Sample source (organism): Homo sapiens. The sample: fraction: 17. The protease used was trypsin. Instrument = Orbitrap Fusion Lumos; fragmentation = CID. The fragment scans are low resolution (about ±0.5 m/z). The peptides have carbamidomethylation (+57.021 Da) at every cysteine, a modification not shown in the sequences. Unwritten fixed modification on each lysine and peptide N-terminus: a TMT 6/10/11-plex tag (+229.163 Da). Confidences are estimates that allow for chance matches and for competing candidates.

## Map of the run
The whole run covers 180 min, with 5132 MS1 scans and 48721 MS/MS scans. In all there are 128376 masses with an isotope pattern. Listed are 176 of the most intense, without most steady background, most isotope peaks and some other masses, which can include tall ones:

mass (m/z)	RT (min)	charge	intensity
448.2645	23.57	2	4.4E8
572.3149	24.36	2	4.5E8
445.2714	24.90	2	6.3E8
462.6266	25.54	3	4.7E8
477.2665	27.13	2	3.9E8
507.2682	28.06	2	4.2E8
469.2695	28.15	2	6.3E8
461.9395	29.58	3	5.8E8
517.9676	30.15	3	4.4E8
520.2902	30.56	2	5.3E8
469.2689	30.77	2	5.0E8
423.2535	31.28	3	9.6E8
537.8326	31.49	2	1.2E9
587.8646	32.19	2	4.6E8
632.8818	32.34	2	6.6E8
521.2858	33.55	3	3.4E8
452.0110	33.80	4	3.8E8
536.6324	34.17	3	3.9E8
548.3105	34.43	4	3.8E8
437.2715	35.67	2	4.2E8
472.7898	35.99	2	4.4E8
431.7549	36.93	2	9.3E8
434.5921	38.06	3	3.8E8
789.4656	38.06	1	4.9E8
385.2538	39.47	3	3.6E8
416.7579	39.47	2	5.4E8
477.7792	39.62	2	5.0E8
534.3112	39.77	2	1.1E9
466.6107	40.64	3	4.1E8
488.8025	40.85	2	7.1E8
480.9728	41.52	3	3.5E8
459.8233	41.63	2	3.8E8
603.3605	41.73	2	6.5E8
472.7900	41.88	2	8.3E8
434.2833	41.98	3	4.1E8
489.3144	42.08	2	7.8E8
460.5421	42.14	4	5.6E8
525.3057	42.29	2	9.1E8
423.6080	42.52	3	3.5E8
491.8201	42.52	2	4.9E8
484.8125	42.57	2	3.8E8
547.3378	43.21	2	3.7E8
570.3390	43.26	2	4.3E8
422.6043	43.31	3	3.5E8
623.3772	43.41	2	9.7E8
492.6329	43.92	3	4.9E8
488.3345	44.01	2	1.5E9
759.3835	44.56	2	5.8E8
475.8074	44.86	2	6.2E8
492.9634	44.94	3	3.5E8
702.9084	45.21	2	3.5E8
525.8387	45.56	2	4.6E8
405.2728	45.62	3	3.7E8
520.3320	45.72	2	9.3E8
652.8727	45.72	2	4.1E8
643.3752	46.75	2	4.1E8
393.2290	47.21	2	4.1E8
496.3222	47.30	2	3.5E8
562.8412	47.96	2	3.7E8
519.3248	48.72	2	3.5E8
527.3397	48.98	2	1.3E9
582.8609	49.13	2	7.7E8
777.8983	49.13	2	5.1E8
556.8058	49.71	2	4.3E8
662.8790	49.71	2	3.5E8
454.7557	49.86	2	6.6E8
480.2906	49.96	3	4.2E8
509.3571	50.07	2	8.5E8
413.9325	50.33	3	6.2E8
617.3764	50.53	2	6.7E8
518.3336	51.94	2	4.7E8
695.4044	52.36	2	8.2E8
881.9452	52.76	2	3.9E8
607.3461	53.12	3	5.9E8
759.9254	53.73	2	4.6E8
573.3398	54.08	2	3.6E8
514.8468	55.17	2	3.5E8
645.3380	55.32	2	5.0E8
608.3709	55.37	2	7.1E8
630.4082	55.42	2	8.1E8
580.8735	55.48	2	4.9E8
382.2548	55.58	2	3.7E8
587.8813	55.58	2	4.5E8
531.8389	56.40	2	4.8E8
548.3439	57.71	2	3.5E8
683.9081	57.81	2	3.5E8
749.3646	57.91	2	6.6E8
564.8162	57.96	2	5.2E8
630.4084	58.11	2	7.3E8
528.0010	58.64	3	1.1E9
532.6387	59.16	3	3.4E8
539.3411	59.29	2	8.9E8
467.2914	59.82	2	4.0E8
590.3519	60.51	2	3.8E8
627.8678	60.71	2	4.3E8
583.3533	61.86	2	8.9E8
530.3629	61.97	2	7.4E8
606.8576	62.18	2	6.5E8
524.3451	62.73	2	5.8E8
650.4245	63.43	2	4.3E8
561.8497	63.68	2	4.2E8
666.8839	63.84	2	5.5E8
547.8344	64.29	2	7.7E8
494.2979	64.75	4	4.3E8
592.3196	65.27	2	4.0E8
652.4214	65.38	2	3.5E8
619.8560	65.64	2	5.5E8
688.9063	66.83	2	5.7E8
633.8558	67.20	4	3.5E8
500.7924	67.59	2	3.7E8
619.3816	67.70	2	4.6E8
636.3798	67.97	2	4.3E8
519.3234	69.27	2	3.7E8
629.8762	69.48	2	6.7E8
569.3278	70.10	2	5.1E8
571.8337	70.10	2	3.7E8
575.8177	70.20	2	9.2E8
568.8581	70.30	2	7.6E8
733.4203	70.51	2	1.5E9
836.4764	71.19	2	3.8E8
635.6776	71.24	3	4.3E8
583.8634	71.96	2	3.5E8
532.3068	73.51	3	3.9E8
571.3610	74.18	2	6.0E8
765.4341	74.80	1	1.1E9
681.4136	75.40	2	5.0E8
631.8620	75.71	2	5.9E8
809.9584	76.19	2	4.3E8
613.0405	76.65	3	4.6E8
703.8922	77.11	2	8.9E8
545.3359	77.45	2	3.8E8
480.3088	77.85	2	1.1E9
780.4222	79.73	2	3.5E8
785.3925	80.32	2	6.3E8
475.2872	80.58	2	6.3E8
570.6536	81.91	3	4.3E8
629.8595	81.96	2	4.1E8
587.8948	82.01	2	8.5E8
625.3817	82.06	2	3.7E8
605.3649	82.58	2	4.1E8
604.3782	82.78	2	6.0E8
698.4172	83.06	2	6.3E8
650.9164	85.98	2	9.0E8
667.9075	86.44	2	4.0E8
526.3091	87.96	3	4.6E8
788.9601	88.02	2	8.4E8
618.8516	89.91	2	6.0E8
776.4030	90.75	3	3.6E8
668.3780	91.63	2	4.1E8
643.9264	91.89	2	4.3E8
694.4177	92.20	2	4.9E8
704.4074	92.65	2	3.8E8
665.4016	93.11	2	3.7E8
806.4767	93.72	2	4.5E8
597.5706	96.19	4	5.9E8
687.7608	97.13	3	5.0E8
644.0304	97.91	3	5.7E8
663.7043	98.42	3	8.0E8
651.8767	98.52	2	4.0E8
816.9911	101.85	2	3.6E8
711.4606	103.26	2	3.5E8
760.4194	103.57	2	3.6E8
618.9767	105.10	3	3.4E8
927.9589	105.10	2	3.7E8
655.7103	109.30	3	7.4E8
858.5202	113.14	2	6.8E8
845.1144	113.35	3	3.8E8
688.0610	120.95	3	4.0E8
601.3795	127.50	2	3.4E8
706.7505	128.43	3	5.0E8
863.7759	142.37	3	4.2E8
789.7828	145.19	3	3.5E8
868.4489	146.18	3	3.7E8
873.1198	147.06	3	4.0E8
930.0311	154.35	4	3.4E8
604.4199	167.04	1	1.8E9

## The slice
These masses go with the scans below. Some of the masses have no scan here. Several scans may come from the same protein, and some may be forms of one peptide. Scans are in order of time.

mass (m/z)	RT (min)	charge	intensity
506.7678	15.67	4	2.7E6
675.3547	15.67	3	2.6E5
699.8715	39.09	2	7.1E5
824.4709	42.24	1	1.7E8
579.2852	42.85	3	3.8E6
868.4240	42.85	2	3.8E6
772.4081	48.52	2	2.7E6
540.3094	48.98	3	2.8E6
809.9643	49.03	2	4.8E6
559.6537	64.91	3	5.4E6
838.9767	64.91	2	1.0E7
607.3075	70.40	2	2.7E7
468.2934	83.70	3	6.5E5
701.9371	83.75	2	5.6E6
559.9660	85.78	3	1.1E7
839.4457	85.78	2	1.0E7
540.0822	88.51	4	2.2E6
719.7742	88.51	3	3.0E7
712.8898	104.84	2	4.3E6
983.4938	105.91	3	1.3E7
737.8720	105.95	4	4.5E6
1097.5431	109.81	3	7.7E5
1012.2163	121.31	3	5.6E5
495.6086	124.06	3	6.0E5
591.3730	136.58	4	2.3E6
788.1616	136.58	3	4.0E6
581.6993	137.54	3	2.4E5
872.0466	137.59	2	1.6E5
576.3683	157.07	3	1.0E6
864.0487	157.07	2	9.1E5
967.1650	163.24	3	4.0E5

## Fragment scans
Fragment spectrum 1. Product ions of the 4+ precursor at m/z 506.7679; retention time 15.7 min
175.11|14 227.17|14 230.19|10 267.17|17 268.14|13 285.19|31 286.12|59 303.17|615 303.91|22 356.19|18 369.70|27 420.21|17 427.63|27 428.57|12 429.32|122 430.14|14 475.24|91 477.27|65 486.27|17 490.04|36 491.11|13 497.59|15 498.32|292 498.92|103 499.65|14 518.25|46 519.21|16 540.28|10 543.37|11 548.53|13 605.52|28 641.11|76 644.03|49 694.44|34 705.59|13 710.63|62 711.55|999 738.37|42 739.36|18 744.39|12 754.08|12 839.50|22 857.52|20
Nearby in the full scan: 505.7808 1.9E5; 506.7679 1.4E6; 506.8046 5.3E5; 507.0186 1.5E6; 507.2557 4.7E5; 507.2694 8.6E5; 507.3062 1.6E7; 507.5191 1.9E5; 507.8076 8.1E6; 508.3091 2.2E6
Marked peaks: {"y6": 738.37, "y6++": 369.70, "y8++": 605.52, "y9+++": 427.63, "b2": 518.25, "b7++": 644.03, "b2 M+1": 519.21, "y6 M+1": 739.36}
Assignment: CQPEANKPTHNNR
Chance of being right: 90%
From: La-related protein 1B (LARP1B, Q659C4)

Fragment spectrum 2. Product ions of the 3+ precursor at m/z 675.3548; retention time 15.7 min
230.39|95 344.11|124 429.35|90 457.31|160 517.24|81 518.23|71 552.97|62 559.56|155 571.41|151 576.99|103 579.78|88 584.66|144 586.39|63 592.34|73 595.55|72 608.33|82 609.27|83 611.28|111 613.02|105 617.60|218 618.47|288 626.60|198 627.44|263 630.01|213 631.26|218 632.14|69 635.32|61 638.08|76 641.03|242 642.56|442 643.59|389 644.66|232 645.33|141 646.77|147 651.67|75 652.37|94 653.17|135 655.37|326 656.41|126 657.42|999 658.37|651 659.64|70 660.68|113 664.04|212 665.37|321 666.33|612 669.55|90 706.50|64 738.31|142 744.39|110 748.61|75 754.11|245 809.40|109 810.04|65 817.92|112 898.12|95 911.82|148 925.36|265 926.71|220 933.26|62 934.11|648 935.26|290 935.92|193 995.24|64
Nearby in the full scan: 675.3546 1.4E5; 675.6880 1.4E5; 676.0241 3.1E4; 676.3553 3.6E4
Marked peaks: {"y6": 738.31, "y9++": 641.03, "y11++": 754.11, "y12++": 817.92, "b4": 744.39, "b12++": 925.36, "b12+++": 617.60, "p-H2O+++": 669.55}
Assignment: CQPEANKPTHNNR
Chance of being right: 90%
From: La-related protein 1B (LARP1B, Q659C4)

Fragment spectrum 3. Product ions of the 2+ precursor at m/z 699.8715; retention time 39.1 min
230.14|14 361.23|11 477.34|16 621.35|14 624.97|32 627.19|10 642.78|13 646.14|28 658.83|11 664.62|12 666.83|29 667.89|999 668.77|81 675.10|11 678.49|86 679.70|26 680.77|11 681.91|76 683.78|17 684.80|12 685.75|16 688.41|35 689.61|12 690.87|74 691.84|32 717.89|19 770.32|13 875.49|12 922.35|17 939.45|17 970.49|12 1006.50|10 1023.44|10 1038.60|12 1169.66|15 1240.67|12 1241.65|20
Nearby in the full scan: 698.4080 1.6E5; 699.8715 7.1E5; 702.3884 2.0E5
Marked peaks: {"b4": 646.14, "p-H2O++": 690.87}
Assignment: MVGEM[+15.9949]ETK
Chance of being right: 90%
From: KH domain-containing RNA-binding protein QKI (QKI, Q96PU8)

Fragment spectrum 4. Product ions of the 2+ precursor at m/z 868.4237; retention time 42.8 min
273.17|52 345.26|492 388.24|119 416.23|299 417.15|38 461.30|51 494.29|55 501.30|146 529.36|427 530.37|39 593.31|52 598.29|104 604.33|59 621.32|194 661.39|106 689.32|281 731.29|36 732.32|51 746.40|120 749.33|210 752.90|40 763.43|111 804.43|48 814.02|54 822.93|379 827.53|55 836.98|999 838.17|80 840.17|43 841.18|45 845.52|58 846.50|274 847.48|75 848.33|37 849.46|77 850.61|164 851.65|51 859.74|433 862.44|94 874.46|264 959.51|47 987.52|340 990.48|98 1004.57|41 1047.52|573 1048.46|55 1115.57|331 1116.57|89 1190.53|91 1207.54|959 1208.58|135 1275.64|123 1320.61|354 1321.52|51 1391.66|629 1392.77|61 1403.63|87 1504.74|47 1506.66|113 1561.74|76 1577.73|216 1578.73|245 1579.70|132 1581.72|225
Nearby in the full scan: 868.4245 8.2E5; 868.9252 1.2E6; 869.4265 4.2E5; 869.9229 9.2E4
Marked peaks: {"y4": 461.30, "y5": 621.32, "y6": 749.33, "y7": 862.44, "y8": 990.48, "y9": 1047.52, "y10": 1207.54, "y11": 1320.61, "y12": 1391.66, "b1": 345.26, "b2": 416.23, "b3": 529.36, "b4": 689.32, "b5": 746.40, "b6": 874.46, "b7": 987.52, "b8": 1115.57, "b9": 1275.64, "b10": 1403.63, "b11": 1504.74, "b12": 1561.74, "y6-H2O": 731.29, "y6-NH3": 732.32, "y7-NH3": 845.52, "y10-NH3": 1190.53, "a2": 388.24, "a3": 501.30, "a4": 661.39, "a7": 959.51, "p-H2O++": 859.74, "b2 M+1": 417.15, "b3 M+1": 530.37, "y9 M+1": 1048.46, "b8 M+1": 1116.57, "y10 M+1": 1208.58, "y11 M+1": 1321.52, "y12 M+1": 1392.77}
Assignment: DAICGQLQCQTGR
Chance of being right: 99%
From: Isoform 9 of Disintegrin and metalloproteinase domain-containing protein 15 (ADAM15, Q13444-9) (or a close relative)

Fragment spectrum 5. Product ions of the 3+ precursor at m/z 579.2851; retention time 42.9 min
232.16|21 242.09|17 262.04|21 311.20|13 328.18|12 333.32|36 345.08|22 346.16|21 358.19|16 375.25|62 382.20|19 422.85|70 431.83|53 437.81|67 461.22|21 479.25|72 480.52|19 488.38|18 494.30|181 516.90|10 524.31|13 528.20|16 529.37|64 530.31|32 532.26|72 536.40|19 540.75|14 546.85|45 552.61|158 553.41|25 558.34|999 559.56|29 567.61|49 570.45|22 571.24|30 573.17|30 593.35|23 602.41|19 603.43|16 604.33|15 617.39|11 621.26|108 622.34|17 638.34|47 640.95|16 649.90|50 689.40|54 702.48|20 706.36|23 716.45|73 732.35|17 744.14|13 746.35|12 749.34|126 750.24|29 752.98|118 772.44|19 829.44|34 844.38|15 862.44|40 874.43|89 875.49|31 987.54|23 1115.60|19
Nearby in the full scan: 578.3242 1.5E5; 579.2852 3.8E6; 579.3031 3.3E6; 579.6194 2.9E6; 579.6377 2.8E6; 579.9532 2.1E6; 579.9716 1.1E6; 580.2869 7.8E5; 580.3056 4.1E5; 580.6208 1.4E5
Same neutral mass as scan 4, in a different charge state and at about the same time. Shared peaks include scan 4's b4, b6, b7, b8, y4, y5, y6 and y7.
Marked peaks: {"y2": 232.16, "y3": 333.32, "y4": 461.22, "y5": 621.26, "y6": 749.34, "y6++": 375.25, "y7": 862.44, "y7++": 431.83, "b3": 529.37, "b4": 689.40, "b6": 874.43, "b6++": 437.81, "b7": 987.54, "b7++": 494.30, "b8": 1115.60, "b8++": 558.34, "b9++": 638.34, "b11++": 752.98, "y5 M+1": 622.34, "y6 M+1": 750.24, "b6 M+1": 875.49}
Assignment: DAICGQLQCQTGR
Chance of being right: 99%
From: Isoform 9 of Disintegrin and metalloproteinase domain-containing protein 15 (ADAM15, Q13444-9) (or a close relative)

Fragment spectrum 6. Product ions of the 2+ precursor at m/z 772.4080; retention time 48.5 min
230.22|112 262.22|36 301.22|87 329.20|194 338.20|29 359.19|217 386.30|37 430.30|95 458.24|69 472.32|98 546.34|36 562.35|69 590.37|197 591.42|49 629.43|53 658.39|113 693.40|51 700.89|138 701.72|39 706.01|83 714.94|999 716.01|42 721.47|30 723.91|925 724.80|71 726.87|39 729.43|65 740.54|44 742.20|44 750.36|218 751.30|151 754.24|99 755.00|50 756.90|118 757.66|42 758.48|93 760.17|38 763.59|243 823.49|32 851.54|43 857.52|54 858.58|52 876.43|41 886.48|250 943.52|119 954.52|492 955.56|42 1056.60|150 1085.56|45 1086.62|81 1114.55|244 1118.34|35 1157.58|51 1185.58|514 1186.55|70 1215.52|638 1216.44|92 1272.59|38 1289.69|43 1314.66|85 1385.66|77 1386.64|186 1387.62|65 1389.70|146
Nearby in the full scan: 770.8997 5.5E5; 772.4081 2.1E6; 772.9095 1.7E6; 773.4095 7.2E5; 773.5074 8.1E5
Marked peaks: {"y3": 359.19, "y6": 658.39, "y8": 857.52, "y9": 954.52, "y10": 1114.55, "y11": 1215.52, "b1": 329.20, "b2": 430.30, "b3": 590.37, "b5": 758.48, "b6": 886.48, "b7": 943.52, "b8": 1056.60, "b9": 1185.58, "b10": 1272.59, "b11++": 714.94, "b5-H2O": 740.54, "a1": 301.22, "a3": 562.35, "a9": 1157.58, "p-H2O++": 763.59, "b3 M+1": 591.42, "y9 M+1": 955.56, "b9 M+1": 1186.55, "y11 M+1": 1216.44}
Assignment: VTCPAQGLESRP
Chance of being right: 99%
From: Isoform 9 of Disintegrin and metalloproteinase domain-containing protein 15 (ADAM15, Q13444-9) (or a close relative)

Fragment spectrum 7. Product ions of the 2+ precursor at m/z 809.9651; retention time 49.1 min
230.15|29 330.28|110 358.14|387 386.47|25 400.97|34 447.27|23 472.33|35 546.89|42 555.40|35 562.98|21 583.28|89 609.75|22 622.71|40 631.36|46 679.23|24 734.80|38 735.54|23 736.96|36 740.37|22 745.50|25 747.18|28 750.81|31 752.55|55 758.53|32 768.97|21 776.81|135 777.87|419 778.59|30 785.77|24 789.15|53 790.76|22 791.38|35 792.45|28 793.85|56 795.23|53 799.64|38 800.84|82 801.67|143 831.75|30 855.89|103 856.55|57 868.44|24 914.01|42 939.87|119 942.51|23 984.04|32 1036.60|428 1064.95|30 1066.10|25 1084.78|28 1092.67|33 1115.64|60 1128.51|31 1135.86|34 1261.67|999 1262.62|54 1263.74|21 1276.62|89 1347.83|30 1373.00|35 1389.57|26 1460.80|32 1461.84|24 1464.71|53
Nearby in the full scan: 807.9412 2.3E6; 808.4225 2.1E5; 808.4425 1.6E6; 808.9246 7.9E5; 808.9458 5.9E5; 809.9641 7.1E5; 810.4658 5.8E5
Marked peaks: {"y7": 740.37, "y8": 868.44, "y10": 1036.60, "y12": 1261.67, "y12++": 631.36, "b1": 358.14, "b3": 583.28, "b8": 1092.67, "b10": 1276.62, "b11": 1347.83, "a1": 330.28, "a3": 555.40, "p-H2O++": 800.84, "y12 M+1": 1262.62}
Assignment: QPQPAQNVLAAPR
Chance of being right: 99%
From: DNA-directed RNA polymerase II subunit GRINL1A, isoforms 4/5 (POLR2M, Q6EEV4)

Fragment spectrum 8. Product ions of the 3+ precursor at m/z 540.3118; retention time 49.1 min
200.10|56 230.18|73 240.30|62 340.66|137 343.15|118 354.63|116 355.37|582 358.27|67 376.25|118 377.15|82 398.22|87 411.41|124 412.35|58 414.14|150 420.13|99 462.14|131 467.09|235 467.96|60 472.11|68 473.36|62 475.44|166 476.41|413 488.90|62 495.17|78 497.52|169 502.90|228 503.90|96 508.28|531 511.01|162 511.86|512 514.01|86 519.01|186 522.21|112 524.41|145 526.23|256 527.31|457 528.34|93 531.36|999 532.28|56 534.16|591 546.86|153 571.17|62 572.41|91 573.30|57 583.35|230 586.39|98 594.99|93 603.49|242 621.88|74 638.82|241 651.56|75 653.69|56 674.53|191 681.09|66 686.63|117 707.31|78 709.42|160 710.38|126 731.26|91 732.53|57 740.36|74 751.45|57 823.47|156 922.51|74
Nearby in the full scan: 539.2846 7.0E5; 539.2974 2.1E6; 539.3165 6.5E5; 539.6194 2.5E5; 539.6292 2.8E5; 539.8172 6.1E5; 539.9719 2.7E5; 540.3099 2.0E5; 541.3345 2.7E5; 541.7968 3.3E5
The same neutral mass as scan 7, at another charge and at about the same time. Shared peaks include that scan's b1, b3 and y7.
Marked peaks: {"y3": 343.15, "y4": 414.14, "y5": 527.31, "y7": 740.36, "y10++": 519.01, "b1": 358.27, "b3": 583.35, "b5": 751.45, "b7++": 497.52, "b8++": 546.86, "b9++": 603.49, "b10++": 638.82, "b11++": 674.53, "y9-NH3": 922.51, "p-H2O+++": 534.16, "y5 M+1": 528.34}
Assignment: QPQPAQNVLAAPR
Chance of being right: 99%
From: DNA-directed RNA polymerase II subunit GRINL1A, isoforms 4/5 (POLR2M, Q6EEV4)

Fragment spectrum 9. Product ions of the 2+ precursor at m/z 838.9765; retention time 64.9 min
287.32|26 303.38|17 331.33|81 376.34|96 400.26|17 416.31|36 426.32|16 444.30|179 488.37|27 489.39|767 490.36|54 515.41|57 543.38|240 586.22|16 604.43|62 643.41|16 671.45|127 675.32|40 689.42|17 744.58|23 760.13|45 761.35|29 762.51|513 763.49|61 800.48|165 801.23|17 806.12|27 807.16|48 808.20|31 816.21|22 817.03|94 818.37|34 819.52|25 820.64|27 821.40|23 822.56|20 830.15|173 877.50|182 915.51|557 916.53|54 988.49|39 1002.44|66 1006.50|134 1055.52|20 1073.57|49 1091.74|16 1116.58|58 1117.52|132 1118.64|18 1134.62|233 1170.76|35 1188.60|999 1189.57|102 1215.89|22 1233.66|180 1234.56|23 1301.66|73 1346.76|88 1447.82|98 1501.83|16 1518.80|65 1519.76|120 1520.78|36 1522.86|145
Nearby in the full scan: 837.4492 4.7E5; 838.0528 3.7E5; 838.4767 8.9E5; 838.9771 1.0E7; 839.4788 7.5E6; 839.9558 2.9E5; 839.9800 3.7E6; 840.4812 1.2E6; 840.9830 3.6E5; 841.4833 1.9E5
Marked peaks: {"y1": 376.34, "y2": 489.39, "y3": 604.43, "y4": 675.32, "y5": 762.51, "y6": 877.50, "y7": 1006.50, "y8": 1134.62, "y9": 1233.66, "y10": 1346.76, "b1": 331.33, "b2": 444.30, "b3": 543.38, "b4": 671.45, "b5": 800.48, "b6": 915.51, "b7": 1002.44, "b8": 1073.57, "b9": 1188.60, "b10": 1301.66, "y5-H2O": 744.58, "y7-H2O": 988.49, "y8-H2O": 1116.58, "y8-NH3": 1117.52, "b2-H2O": 426.32, "b8-H2O": 1055.52, "a2": 416.31, "a3": 515.41, "a4": 643.41, "p-H2O++": 830.15, "y2 M+1": 490.36, "y5 M+1": 763.49, "b6 M+1": 916.53, "y8-NH3 M+1": 1118.64, "b9 M+1": 1189.57, "y9 M+1": 1234.56}
Assignment: TLVQEDSADLK
Chance of being right: 99%
From: Microtubule cross-linking factor 2 (MTCL2, O94964)

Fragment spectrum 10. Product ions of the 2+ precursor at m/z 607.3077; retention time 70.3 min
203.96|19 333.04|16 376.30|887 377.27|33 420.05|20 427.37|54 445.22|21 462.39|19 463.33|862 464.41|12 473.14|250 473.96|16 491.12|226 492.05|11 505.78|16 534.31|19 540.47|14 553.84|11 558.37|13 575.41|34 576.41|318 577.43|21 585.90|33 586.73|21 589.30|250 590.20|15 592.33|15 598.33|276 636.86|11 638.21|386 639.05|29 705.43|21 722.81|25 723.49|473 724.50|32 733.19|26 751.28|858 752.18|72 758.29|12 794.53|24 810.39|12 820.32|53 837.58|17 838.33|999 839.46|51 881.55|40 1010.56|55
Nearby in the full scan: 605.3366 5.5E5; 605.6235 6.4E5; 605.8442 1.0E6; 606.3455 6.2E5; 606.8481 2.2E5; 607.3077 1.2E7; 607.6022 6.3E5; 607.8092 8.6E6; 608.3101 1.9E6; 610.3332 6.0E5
Marked peaks: nothing assigned
Assignment: unidentified

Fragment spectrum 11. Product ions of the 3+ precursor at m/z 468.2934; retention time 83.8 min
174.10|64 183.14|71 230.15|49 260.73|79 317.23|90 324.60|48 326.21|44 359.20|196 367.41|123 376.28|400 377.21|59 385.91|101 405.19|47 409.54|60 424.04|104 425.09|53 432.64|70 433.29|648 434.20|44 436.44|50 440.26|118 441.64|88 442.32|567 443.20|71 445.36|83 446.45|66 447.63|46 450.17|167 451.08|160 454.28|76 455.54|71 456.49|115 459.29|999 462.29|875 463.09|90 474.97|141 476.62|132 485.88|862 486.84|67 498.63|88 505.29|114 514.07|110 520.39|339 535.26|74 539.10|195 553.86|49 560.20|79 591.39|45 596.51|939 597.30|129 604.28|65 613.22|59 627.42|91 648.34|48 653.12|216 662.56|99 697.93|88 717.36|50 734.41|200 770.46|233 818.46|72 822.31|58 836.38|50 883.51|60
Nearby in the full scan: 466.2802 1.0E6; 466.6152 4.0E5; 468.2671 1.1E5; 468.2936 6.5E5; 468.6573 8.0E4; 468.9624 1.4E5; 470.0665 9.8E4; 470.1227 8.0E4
Marked peaks: {"y1": 376.28, "y2": 433.29, "y3": 520.39, "y4++": 317.23, "b5": 770.46, "b5++": 385.91, "b6": 883.51, "b6++": 442.32, "b7++": 485.88, "y1-NH3": 359.20, "b2-NH3": 454.28, "b8-H2O++": 505.29, "p-H2O+++": 462.29, "y1 M+1": 377.21, "y2 M+1": 434.20}
Assignment: LQIGELSGK
Chance of being right: 95%
From: Microtubule cross-linking factor 2 (MTCL2, O94964)

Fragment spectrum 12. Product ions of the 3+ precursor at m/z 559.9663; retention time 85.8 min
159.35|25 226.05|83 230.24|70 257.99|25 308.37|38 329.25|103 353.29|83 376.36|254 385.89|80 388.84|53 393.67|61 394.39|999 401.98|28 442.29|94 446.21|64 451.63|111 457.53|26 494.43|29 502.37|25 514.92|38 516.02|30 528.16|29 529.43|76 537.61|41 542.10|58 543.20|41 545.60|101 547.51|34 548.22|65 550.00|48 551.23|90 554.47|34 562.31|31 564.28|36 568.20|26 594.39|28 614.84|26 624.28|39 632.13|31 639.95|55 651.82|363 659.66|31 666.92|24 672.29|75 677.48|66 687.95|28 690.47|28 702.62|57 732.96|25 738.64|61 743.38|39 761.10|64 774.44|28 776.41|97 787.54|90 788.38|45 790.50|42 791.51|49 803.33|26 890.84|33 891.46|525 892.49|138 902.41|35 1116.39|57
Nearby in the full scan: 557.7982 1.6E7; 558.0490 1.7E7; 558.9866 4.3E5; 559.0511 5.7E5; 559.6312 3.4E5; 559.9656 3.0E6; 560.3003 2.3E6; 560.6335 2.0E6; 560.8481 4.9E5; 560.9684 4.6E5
Marked peaks: {"y1": 376.36, "y2": 562.31, "y3": 690.47, "y4": 787.54, "y4++": 394.39, "y5": 902.41, "y5++": 451.63, "b4++": 353.29, "b5": 776.41, "b5++": 388.84, "b6": 891.46, "b9++": 651.82, "y4 M+1": 788.38, "b6 M+1": 892.49}
Assignment: MLCAADPQWK
Chance of being right: 99%
From: Urokinase-type plasminogen activator (PLAU, P00749)

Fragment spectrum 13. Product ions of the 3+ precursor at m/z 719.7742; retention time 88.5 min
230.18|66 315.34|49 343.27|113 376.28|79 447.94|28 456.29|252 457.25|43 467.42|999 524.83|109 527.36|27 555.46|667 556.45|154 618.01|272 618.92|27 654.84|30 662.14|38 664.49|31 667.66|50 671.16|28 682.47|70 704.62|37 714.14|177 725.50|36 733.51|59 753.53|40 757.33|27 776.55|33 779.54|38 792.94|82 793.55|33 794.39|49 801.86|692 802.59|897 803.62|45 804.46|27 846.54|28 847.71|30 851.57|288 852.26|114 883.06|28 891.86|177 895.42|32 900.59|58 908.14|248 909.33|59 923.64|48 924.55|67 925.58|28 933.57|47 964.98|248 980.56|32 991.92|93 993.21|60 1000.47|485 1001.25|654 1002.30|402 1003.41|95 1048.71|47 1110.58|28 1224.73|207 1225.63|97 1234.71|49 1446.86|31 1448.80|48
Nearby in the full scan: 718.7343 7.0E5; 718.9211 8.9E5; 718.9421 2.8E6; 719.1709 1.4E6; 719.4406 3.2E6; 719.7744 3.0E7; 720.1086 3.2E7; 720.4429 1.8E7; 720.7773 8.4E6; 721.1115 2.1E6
Marked peaks: {"y1": 376.28, "y2": 733.51, "y3": 846.54, "y4": 933.57, "y4++": 467.42, "y5": 1048.71, "y5++": 524.83, "y7": 1234.71, "y7++": 618.01, "y8++": 682.47, "y10++": 753.53, "y11++": 801.86, "y12++": 851.57, "y13++": 908.14, "b1": 343.27, "b2": 456.29, "b7": 923.64, "b8": 980.56, "b10": 1224.73, "b13++": 891.86, "y11-H2O++": 792.94, "b6-H2O": 776.55, "a1": 315.34, "a3": 527.36, "b3 or b9++": 555.46, "p-H2O+++": 714.14, "b2 M+1": 457.25, "b10 M+1": 1225.63}
Assignment: LLVPAAEGEDSLKK
Chance of being right: 99%
From: KH domain-containing RNA-binding protein QKI (QKI, Q96PU8)

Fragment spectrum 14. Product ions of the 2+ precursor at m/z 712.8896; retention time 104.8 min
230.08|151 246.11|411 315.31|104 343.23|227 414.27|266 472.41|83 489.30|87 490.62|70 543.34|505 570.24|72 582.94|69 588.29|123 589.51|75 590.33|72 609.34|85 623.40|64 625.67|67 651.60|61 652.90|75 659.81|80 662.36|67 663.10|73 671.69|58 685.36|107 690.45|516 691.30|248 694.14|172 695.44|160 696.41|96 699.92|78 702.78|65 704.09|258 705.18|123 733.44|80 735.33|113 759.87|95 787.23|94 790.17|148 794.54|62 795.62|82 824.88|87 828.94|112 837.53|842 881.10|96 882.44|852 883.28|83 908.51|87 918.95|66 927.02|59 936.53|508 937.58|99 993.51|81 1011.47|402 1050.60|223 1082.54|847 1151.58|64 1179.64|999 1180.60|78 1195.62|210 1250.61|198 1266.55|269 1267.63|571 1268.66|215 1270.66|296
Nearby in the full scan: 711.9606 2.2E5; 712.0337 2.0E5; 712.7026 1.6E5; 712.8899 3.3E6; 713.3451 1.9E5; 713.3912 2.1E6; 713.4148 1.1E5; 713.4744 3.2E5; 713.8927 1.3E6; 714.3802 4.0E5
Marked peaks: {"y2": 246.11, "y4": 489.30, "y5": 588.29, "y6": 735.33, "y7": 882.44, "y8": 1011.47, "y9": 1082.54, "b1": 343.23, "b2": 414.27, "b3": 543.34, "b4": 690.45, "b5": 837.53, "b6": 936.53, "b7": 1050.60, "b8": 1179.64, "b9": 1250.61, "y5-H2O": 570.24, "y8-H2O": 993.51, "a1": 315.31, "a4": 662.36, "a6": 908.51, "a8": 1151.58, "p-H2O++": 704.09, "b4 M+1": 691.30, "y7 M+1": 883.28, "b6 M+1": 937.58, "b8 M+1": 1180.60}
Assignment: LAEFFVNEAR
Chance of being right: 99%
From: Gamma-glutamyl hydrolase (GGH, Q92820)

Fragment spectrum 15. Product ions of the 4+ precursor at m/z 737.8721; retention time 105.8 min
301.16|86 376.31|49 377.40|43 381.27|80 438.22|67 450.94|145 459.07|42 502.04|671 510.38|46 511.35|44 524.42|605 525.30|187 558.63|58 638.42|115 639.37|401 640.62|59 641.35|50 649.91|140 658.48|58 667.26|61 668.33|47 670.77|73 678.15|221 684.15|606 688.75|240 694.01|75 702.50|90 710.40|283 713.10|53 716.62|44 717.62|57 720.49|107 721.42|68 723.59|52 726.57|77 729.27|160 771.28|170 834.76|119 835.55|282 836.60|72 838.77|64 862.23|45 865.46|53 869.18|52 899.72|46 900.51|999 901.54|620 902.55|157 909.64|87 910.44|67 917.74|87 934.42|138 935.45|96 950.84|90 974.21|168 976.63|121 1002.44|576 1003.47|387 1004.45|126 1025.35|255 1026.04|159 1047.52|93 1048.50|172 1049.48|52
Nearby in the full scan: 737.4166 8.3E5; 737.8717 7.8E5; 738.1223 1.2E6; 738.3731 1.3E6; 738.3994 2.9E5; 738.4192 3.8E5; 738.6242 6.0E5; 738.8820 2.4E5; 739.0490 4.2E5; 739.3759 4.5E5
Marked peaks: {"y9": 1002.44, "y9++": 502.04, "y16++": 834.76, "y19++": 976.63, "y20++": 1025.35, "b4": 658.48, "b5": 771.28, "b6": 900.51, "b6++": 450.94, "b16++": 917.74, "b17++": 974.21, "b6 M+1": 901.54, "y9 M+1": 1003.47}
Assignment: LLDSLEPPGEPGPSTNIPENDTVDGR
Chance of being right: 90%
From: Protein TFG (TFG, Q92734)

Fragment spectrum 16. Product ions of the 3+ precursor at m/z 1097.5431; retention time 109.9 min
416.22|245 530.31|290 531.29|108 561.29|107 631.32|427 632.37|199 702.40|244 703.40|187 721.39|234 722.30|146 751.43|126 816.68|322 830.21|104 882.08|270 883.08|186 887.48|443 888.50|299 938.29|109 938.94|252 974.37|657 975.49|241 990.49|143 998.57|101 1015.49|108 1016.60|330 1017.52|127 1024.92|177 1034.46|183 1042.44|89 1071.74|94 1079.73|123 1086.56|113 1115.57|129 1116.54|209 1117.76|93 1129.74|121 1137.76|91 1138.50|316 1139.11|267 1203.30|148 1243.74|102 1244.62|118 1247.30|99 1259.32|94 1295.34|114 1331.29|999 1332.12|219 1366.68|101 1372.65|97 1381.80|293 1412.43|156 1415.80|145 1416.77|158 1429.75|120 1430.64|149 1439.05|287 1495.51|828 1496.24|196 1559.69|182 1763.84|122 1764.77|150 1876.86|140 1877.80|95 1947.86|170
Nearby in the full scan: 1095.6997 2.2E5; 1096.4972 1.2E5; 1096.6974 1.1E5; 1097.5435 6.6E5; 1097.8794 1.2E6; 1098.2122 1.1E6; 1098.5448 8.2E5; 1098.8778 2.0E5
Marked peaks: {"y3": 416.22, "y4": 530.31, "y5": 631.32, "y6": 702.40, "y8": 887.48, "y9": 1016.60, "y10": 1115.57, "y11": 1243.74, "y13": 1415.80, "b3": 561.29, "b4": 721.39, "b15++": 882.08, "b16++": 938.94, "b18++": 1024.92, "b20++": 1138.50, "b23++": 1295.34, "y9-H2O": 998.57, "b14-H2O++": 816.68, "b18-H2O++": 1015.49, "b19-H2O++": 1079.73, "b7 or b17++": 974.37, "y4 M+1": 531.29, "y5 M+1": 632.37, "y8 M+1": 888.50, "y9 M+1": 1017.52, "y13 M+1": 1416.77}
Assignment: EAMCPGVSGEDSSLLLATQVEGQATNLQR
Chance of being right: 99%
From: Junction plakoglobin (JUP, P14923)

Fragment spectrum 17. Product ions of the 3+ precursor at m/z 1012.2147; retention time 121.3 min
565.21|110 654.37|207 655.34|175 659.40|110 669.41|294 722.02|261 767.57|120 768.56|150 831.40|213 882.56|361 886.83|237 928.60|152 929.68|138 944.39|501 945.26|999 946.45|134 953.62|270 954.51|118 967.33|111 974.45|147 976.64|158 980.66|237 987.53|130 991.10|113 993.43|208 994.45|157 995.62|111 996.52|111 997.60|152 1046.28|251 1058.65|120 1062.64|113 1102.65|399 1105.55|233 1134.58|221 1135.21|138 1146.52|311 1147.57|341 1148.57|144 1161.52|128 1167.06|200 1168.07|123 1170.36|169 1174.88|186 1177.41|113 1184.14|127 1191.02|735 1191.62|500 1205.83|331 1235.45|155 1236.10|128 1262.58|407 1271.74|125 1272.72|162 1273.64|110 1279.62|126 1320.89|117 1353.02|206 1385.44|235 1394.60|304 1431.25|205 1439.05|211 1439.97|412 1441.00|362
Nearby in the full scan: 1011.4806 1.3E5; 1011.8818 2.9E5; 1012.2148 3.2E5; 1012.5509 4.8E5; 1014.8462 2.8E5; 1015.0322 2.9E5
Marked peaks: nothing assigned
Assignment: not identified

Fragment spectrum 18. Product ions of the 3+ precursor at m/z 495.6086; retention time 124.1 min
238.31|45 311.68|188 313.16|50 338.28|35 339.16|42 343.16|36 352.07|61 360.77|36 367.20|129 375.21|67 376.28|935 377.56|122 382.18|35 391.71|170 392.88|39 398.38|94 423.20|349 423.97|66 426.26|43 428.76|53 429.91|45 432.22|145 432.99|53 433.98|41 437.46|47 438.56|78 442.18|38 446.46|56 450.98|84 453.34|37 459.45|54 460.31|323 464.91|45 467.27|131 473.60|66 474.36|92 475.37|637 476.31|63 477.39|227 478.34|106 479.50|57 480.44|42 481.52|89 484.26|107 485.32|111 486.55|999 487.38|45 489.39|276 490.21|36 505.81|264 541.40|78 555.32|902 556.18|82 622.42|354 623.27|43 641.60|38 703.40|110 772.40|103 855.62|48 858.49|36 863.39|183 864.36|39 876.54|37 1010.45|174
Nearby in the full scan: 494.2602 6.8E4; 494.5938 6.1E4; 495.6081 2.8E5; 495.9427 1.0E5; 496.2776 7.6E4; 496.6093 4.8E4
Marked peaks: {"y1": 376.28, "y2": 475.37, "y3": 622.42, "y3++": 311.68, "y4++": 391.71, "y5++": 442.18, "b3": 703.40, "b4": 863.39, "b4++": 432.22, "b5": 1010.45, "b5++": 505.81, "b6++": 555.32, "b4-H2O++": 423.20, "y2 M+1": 476.31, "y3 M+1": 623.27, "b4 M+1": 864.36}
Assignment: WWTCFVK
Chance of being right: 99%
From: Actin-related protein 2/3 complex subunit 3 (ARPC3, O15145)

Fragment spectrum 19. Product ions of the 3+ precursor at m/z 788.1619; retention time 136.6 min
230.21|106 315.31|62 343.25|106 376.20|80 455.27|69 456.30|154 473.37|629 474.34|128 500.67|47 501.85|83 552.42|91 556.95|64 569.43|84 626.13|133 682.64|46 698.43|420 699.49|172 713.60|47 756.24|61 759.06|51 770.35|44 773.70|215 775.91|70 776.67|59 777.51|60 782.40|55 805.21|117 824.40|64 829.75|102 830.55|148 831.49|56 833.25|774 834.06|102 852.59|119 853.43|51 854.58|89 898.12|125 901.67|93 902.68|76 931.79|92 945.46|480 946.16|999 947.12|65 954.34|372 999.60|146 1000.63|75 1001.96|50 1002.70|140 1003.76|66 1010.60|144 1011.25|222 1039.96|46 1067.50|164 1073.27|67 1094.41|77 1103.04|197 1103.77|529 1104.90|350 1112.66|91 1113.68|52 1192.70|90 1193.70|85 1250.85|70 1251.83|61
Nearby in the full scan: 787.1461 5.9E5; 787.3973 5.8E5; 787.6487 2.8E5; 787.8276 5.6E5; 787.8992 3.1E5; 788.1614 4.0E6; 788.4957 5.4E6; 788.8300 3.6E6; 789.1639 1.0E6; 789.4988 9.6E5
Marked peaks: {"y1": 376.20, "y2": 473.37, "y3": 830.55, "y4": 901.67, "y5": 1002.70, "y5++": 501.85, "y6": 1103.77, "y7": 1250.85, "y7++": 626.13, "y8++": 682.64, "y9++": 756.24, "y11++": 833.25, "y13++": 954.34, "y14++": 1010.60, "b1": 343.25, "b2": 456.30, "b3": 569.43, "b4": 698.43, "b6": 852.59, "b7": 999.60, "b8": 1112.66, "b8++": 556.95, "b13++": 945.46, "b5-H2O": 777.51, "a1": 315.31, "y6++ or b3-NH3": 552.42, "y2 M+1": 474.34, "b4 M+1": 699.49, "y3 M+1": 831.49, "b6 M+1": 853.43, "b7 M+1": 1000.63, "y5 M+1": 1003.76, "y6 M+1": 1104.90, "b8 M+1": 1113.68, "y7 M+1": 1251.83}
Assignment: IIIEPGFLFTTAKPK
Chance of being right: 99%
From: Microtubule cross-linking factor 2 (MTCL2, O94964)

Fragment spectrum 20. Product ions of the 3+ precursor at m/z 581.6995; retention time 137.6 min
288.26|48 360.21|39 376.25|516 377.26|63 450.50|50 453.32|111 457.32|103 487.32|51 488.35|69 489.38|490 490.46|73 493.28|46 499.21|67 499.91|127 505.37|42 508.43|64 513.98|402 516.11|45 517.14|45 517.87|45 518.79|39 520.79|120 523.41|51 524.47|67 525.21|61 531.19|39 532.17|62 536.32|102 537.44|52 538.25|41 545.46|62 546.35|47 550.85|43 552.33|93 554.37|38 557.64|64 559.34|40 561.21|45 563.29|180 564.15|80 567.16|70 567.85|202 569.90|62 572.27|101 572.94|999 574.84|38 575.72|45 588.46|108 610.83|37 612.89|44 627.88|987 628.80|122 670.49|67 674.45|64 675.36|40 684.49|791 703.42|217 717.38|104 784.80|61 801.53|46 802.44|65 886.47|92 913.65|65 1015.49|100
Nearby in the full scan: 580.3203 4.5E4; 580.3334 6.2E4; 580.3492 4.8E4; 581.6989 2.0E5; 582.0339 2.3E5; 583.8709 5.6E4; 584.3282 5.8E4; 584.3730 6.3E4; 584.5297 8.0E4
Marked peaks: {"y1": 376.25, "y2": 489.38, "y3": 588.46, "y4": 717.38, "y7++": 520.79, "y9++": 612.89, "b5": 703.42, "b7": 913.65, "b7++": 457.32, "b8++": 513.98, "b10++": 627.88, "b11++": 684.49, "y1 M+1": 377.26, "y2 M+1": 490.46}
Assignment: AAM[+15.9949]LAPLLEVIK
Chance of being right: 99%
From: Bifunctional 3'-5' exonuclease/ATP-dependent helicase WRN (WRN, Q14191)

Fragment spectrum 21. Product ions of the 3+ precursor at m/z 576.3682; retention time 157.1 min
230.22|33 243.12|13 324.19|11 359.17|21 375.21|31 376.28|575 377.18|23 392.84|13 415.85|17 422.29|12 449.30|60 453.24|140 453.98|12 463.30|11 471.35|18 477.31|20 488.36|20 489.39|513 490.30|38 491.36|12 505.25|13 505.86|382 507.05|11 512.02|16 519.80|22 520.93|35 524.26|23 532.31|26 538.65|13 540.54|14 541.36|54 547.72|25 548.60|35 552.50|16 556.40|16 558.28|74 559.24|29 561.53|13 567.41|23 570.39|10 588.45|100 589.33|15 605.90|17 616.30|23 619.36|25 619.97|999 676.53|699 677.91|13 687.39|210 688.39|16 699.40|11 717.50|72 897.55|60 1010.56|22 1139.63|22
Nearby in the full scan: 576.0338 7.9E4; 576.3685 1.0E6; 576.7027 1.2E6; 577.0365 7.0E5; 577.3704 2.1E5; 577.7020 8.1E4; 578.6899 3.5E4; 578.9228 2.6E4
Against scan 20, the neutral mass is about 15.99 Da lighter. The peaks in common include scan 20's y1, y2, y3, y4 and y7++. Moved by the same mass, divided by the ion's charge: scan 20's b5 to 687.39, b7 to 897.55, b7++ to 449.30, b8++ to 505.86, b10++ to 619.97.
Marked peaks: {"y1": 376.28, "y2": 489.39, "y3": 588.45, "y4": 717.50, "y7++": 520.93, "b4": 616.30, "b5": 687.39, "b7": 897.55, "b7++": 449.30, "b8": 1010.56, "b8++": 505.86, "b9": 1139.63, "b10++": 619.97, "b11++": 676.53, "y1 M+1": 377.18, "y2 M+1": 490.30, "y3 M+1": 589.33, "b5 M+1": 688.39}
Assignment: AAMLAPLLEVIK
Chance of being right: 99%
From: Bifunctional 3'-5' exonuclease/ATP-dependent helicase WRN (WRN, Q14191)

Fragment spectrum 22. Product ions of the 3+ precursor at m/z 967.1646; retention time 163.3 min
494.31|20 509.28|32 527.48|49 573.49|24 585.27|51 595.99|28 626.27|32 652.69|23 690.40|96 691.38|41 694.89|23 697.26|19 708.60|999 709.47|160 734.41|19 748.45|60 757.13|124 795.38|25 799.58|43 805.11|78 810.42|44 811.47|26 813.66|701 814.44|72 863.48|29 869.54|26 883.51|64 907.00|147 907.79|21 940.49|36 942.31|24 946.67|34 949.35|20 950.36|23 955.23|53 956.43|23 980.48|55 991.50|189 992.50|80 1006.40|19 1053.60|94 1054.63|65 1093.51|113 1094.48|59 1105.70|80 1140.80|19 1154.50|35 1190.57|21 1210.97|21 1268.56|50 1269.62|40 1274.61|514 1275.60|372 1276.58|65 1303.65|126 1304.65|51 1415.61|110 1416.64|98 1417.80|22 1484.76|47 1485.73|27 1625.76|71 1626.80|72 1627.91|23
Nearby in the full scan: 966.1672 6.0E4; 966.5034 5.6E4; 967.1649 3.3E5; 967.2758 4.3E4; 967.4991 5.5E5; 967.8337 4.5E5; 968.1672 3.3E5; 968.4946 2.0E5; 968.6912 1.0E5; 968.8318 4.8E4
Marked peaks: {"y6": 690.40, "y9": 991.50, "y12": 1274.61, "y14": 1484.76, "b5": 883.51, "b6": 940.49, "b7": 1053.60, "b8": 1154.50, "b9": 1268.56, "b10": 1415.61, "b10++": 708.60, "b11++": 757.13, "b12": 1625.76, "b12++": 813.66, "b18++": 1105.70, "b22++": 1303.65, "y6 M+1": 691.38, "y9 M+1": 992.50, "b7 M+1": 1054.63, "b9 M+1": 1269.62, "y12 M+1": 1275.60, "b10 M+1": 1416.64, "y14 M+1": 1485.73, "b12 M+1": 1626.80}
Assignment: EM[+15.9949]YTLGITNFPIPGEPGFPLNAIY
Chance of being right: 90%
From: Actin-related protein 2/3 complex subunit 3 (ARPC3, O15145)

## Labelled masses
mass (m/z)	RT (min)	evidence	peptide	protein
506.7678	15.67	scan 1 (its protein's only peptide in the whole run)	CQPEANKPTHNNR	LARP1B (rests on one peptide)
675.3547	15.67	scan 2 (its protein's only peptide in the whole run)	CQPEANKPTHNNR	LARP1B (rests on one peptide)
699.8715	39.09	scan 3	MVGEM[+15.9949]ETK	QKI
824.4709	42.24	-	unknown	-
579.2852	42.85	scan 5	DAICGQLQCQTGR	ADAM15 (or a close relative)
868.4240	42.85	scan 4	DAICGQLQCQTGR	ADAM15 (or a close relative)
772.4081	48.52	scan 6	VTCPAQGLESRP	ADAM15 (or a close relative)
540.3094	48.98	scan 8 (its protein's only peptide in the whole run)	QPQPAQNVLAAPR	POLR2M (rests on one peptide)
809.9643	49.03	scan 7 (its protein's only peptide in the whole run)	QPQPAQNVLAAPR	POLR2M (rests on one peptide)
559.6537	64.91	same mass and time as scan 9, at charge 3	TLVQEDSADLK	MTCL2
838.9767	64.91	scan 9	TLVQEDSADLK	MTCL2
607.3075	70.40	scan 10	unknown	-
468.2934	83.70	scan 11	LQIGELSGK	MTCL2
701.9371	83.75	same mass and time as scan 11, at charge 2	LQIGELSGK	MTCL2
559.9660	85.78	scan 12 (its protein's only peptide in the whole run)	MLCAADPQWK	PLAU (rests on one peptide)
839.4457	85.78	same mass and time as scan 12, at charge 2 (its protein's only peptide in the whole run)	MLCAADPQWK	PLAU (rests on one peptide)
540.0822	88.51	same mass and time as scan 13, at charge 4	LLVPAAEGEDSLKK	QKI
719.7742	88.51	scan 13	LLVPAAEGEDSLKK	QKI
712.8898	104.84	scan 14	LAEFFVNEAR	GGH
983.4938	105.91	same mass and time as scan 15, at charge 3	LLDSLEPPGEPGPSTNIPENDTVDGR	TFG
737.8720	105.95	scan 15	LLDSLEPPGEPGPSTNIPENDTVDGR	TFG
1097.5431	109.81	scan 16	EAMCPGVSGEDSSLLLATQVEGQATNLQR	JUP
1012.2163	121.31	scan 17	unknown	-
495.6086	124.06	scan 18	WWTCFVK	ARPC3
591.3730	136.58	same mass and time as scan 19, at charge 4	IIIEPGFLFTTAKPK	MTCL2
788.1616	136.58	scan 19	IIIEPGFLFTTAKPK	MTCL2
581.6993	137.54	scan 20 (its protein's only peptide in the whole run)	AAM[+15.9949]LAPLLEVIK	WRN (rests on one peptide)
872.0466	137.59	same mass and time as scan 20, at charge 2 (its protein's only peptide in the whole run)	AAM[+15.9949]LAPLLEVIK	WRN (rests on one peptide)
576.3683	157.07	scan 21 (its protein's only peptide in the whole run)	AAMLAPLLEVIK	WRN (rests on one peptide)
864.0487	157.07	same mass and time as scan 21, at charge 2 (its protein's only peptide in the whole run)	AAMLAPLLEVIK	WRN (rests on one peptide)
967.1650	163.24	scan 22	EM[+15.9949]YTLGITNFPIPGEPGFPLNAIY	ARPC3

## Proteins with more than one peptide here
- Scans 3 and 13: 2 peptides of KH domain-containing RNA-binding protein QKI (QKI, Q96PU8). These scans cover residues 1-8 and 178-191 of its 341 residues.
- Scans 4, 5 and 6: 2 peptides of Isoform 9 of Disintegrin and metalloproteinase domain-containing protein 15 (ADAM15, Q13444-9). These scans cover residues 575-587 and 785-796 of its 796 residues. Each could also come from a close relative.
- Scans 9, 11 and 19: 3 peptides of Microtubule cross-linking factor 2 (MTCL2, O94964). These scans cover residues 375-385, 578-586 and 1274-1288 of its 1661 residues.
- Scans 18 and 22: 2 peptides of Actin-related protein 2/3 complex subunit 3 (ARPC3, O15145). These scans cover residues 94-117 and 159-165 of its 178 residues.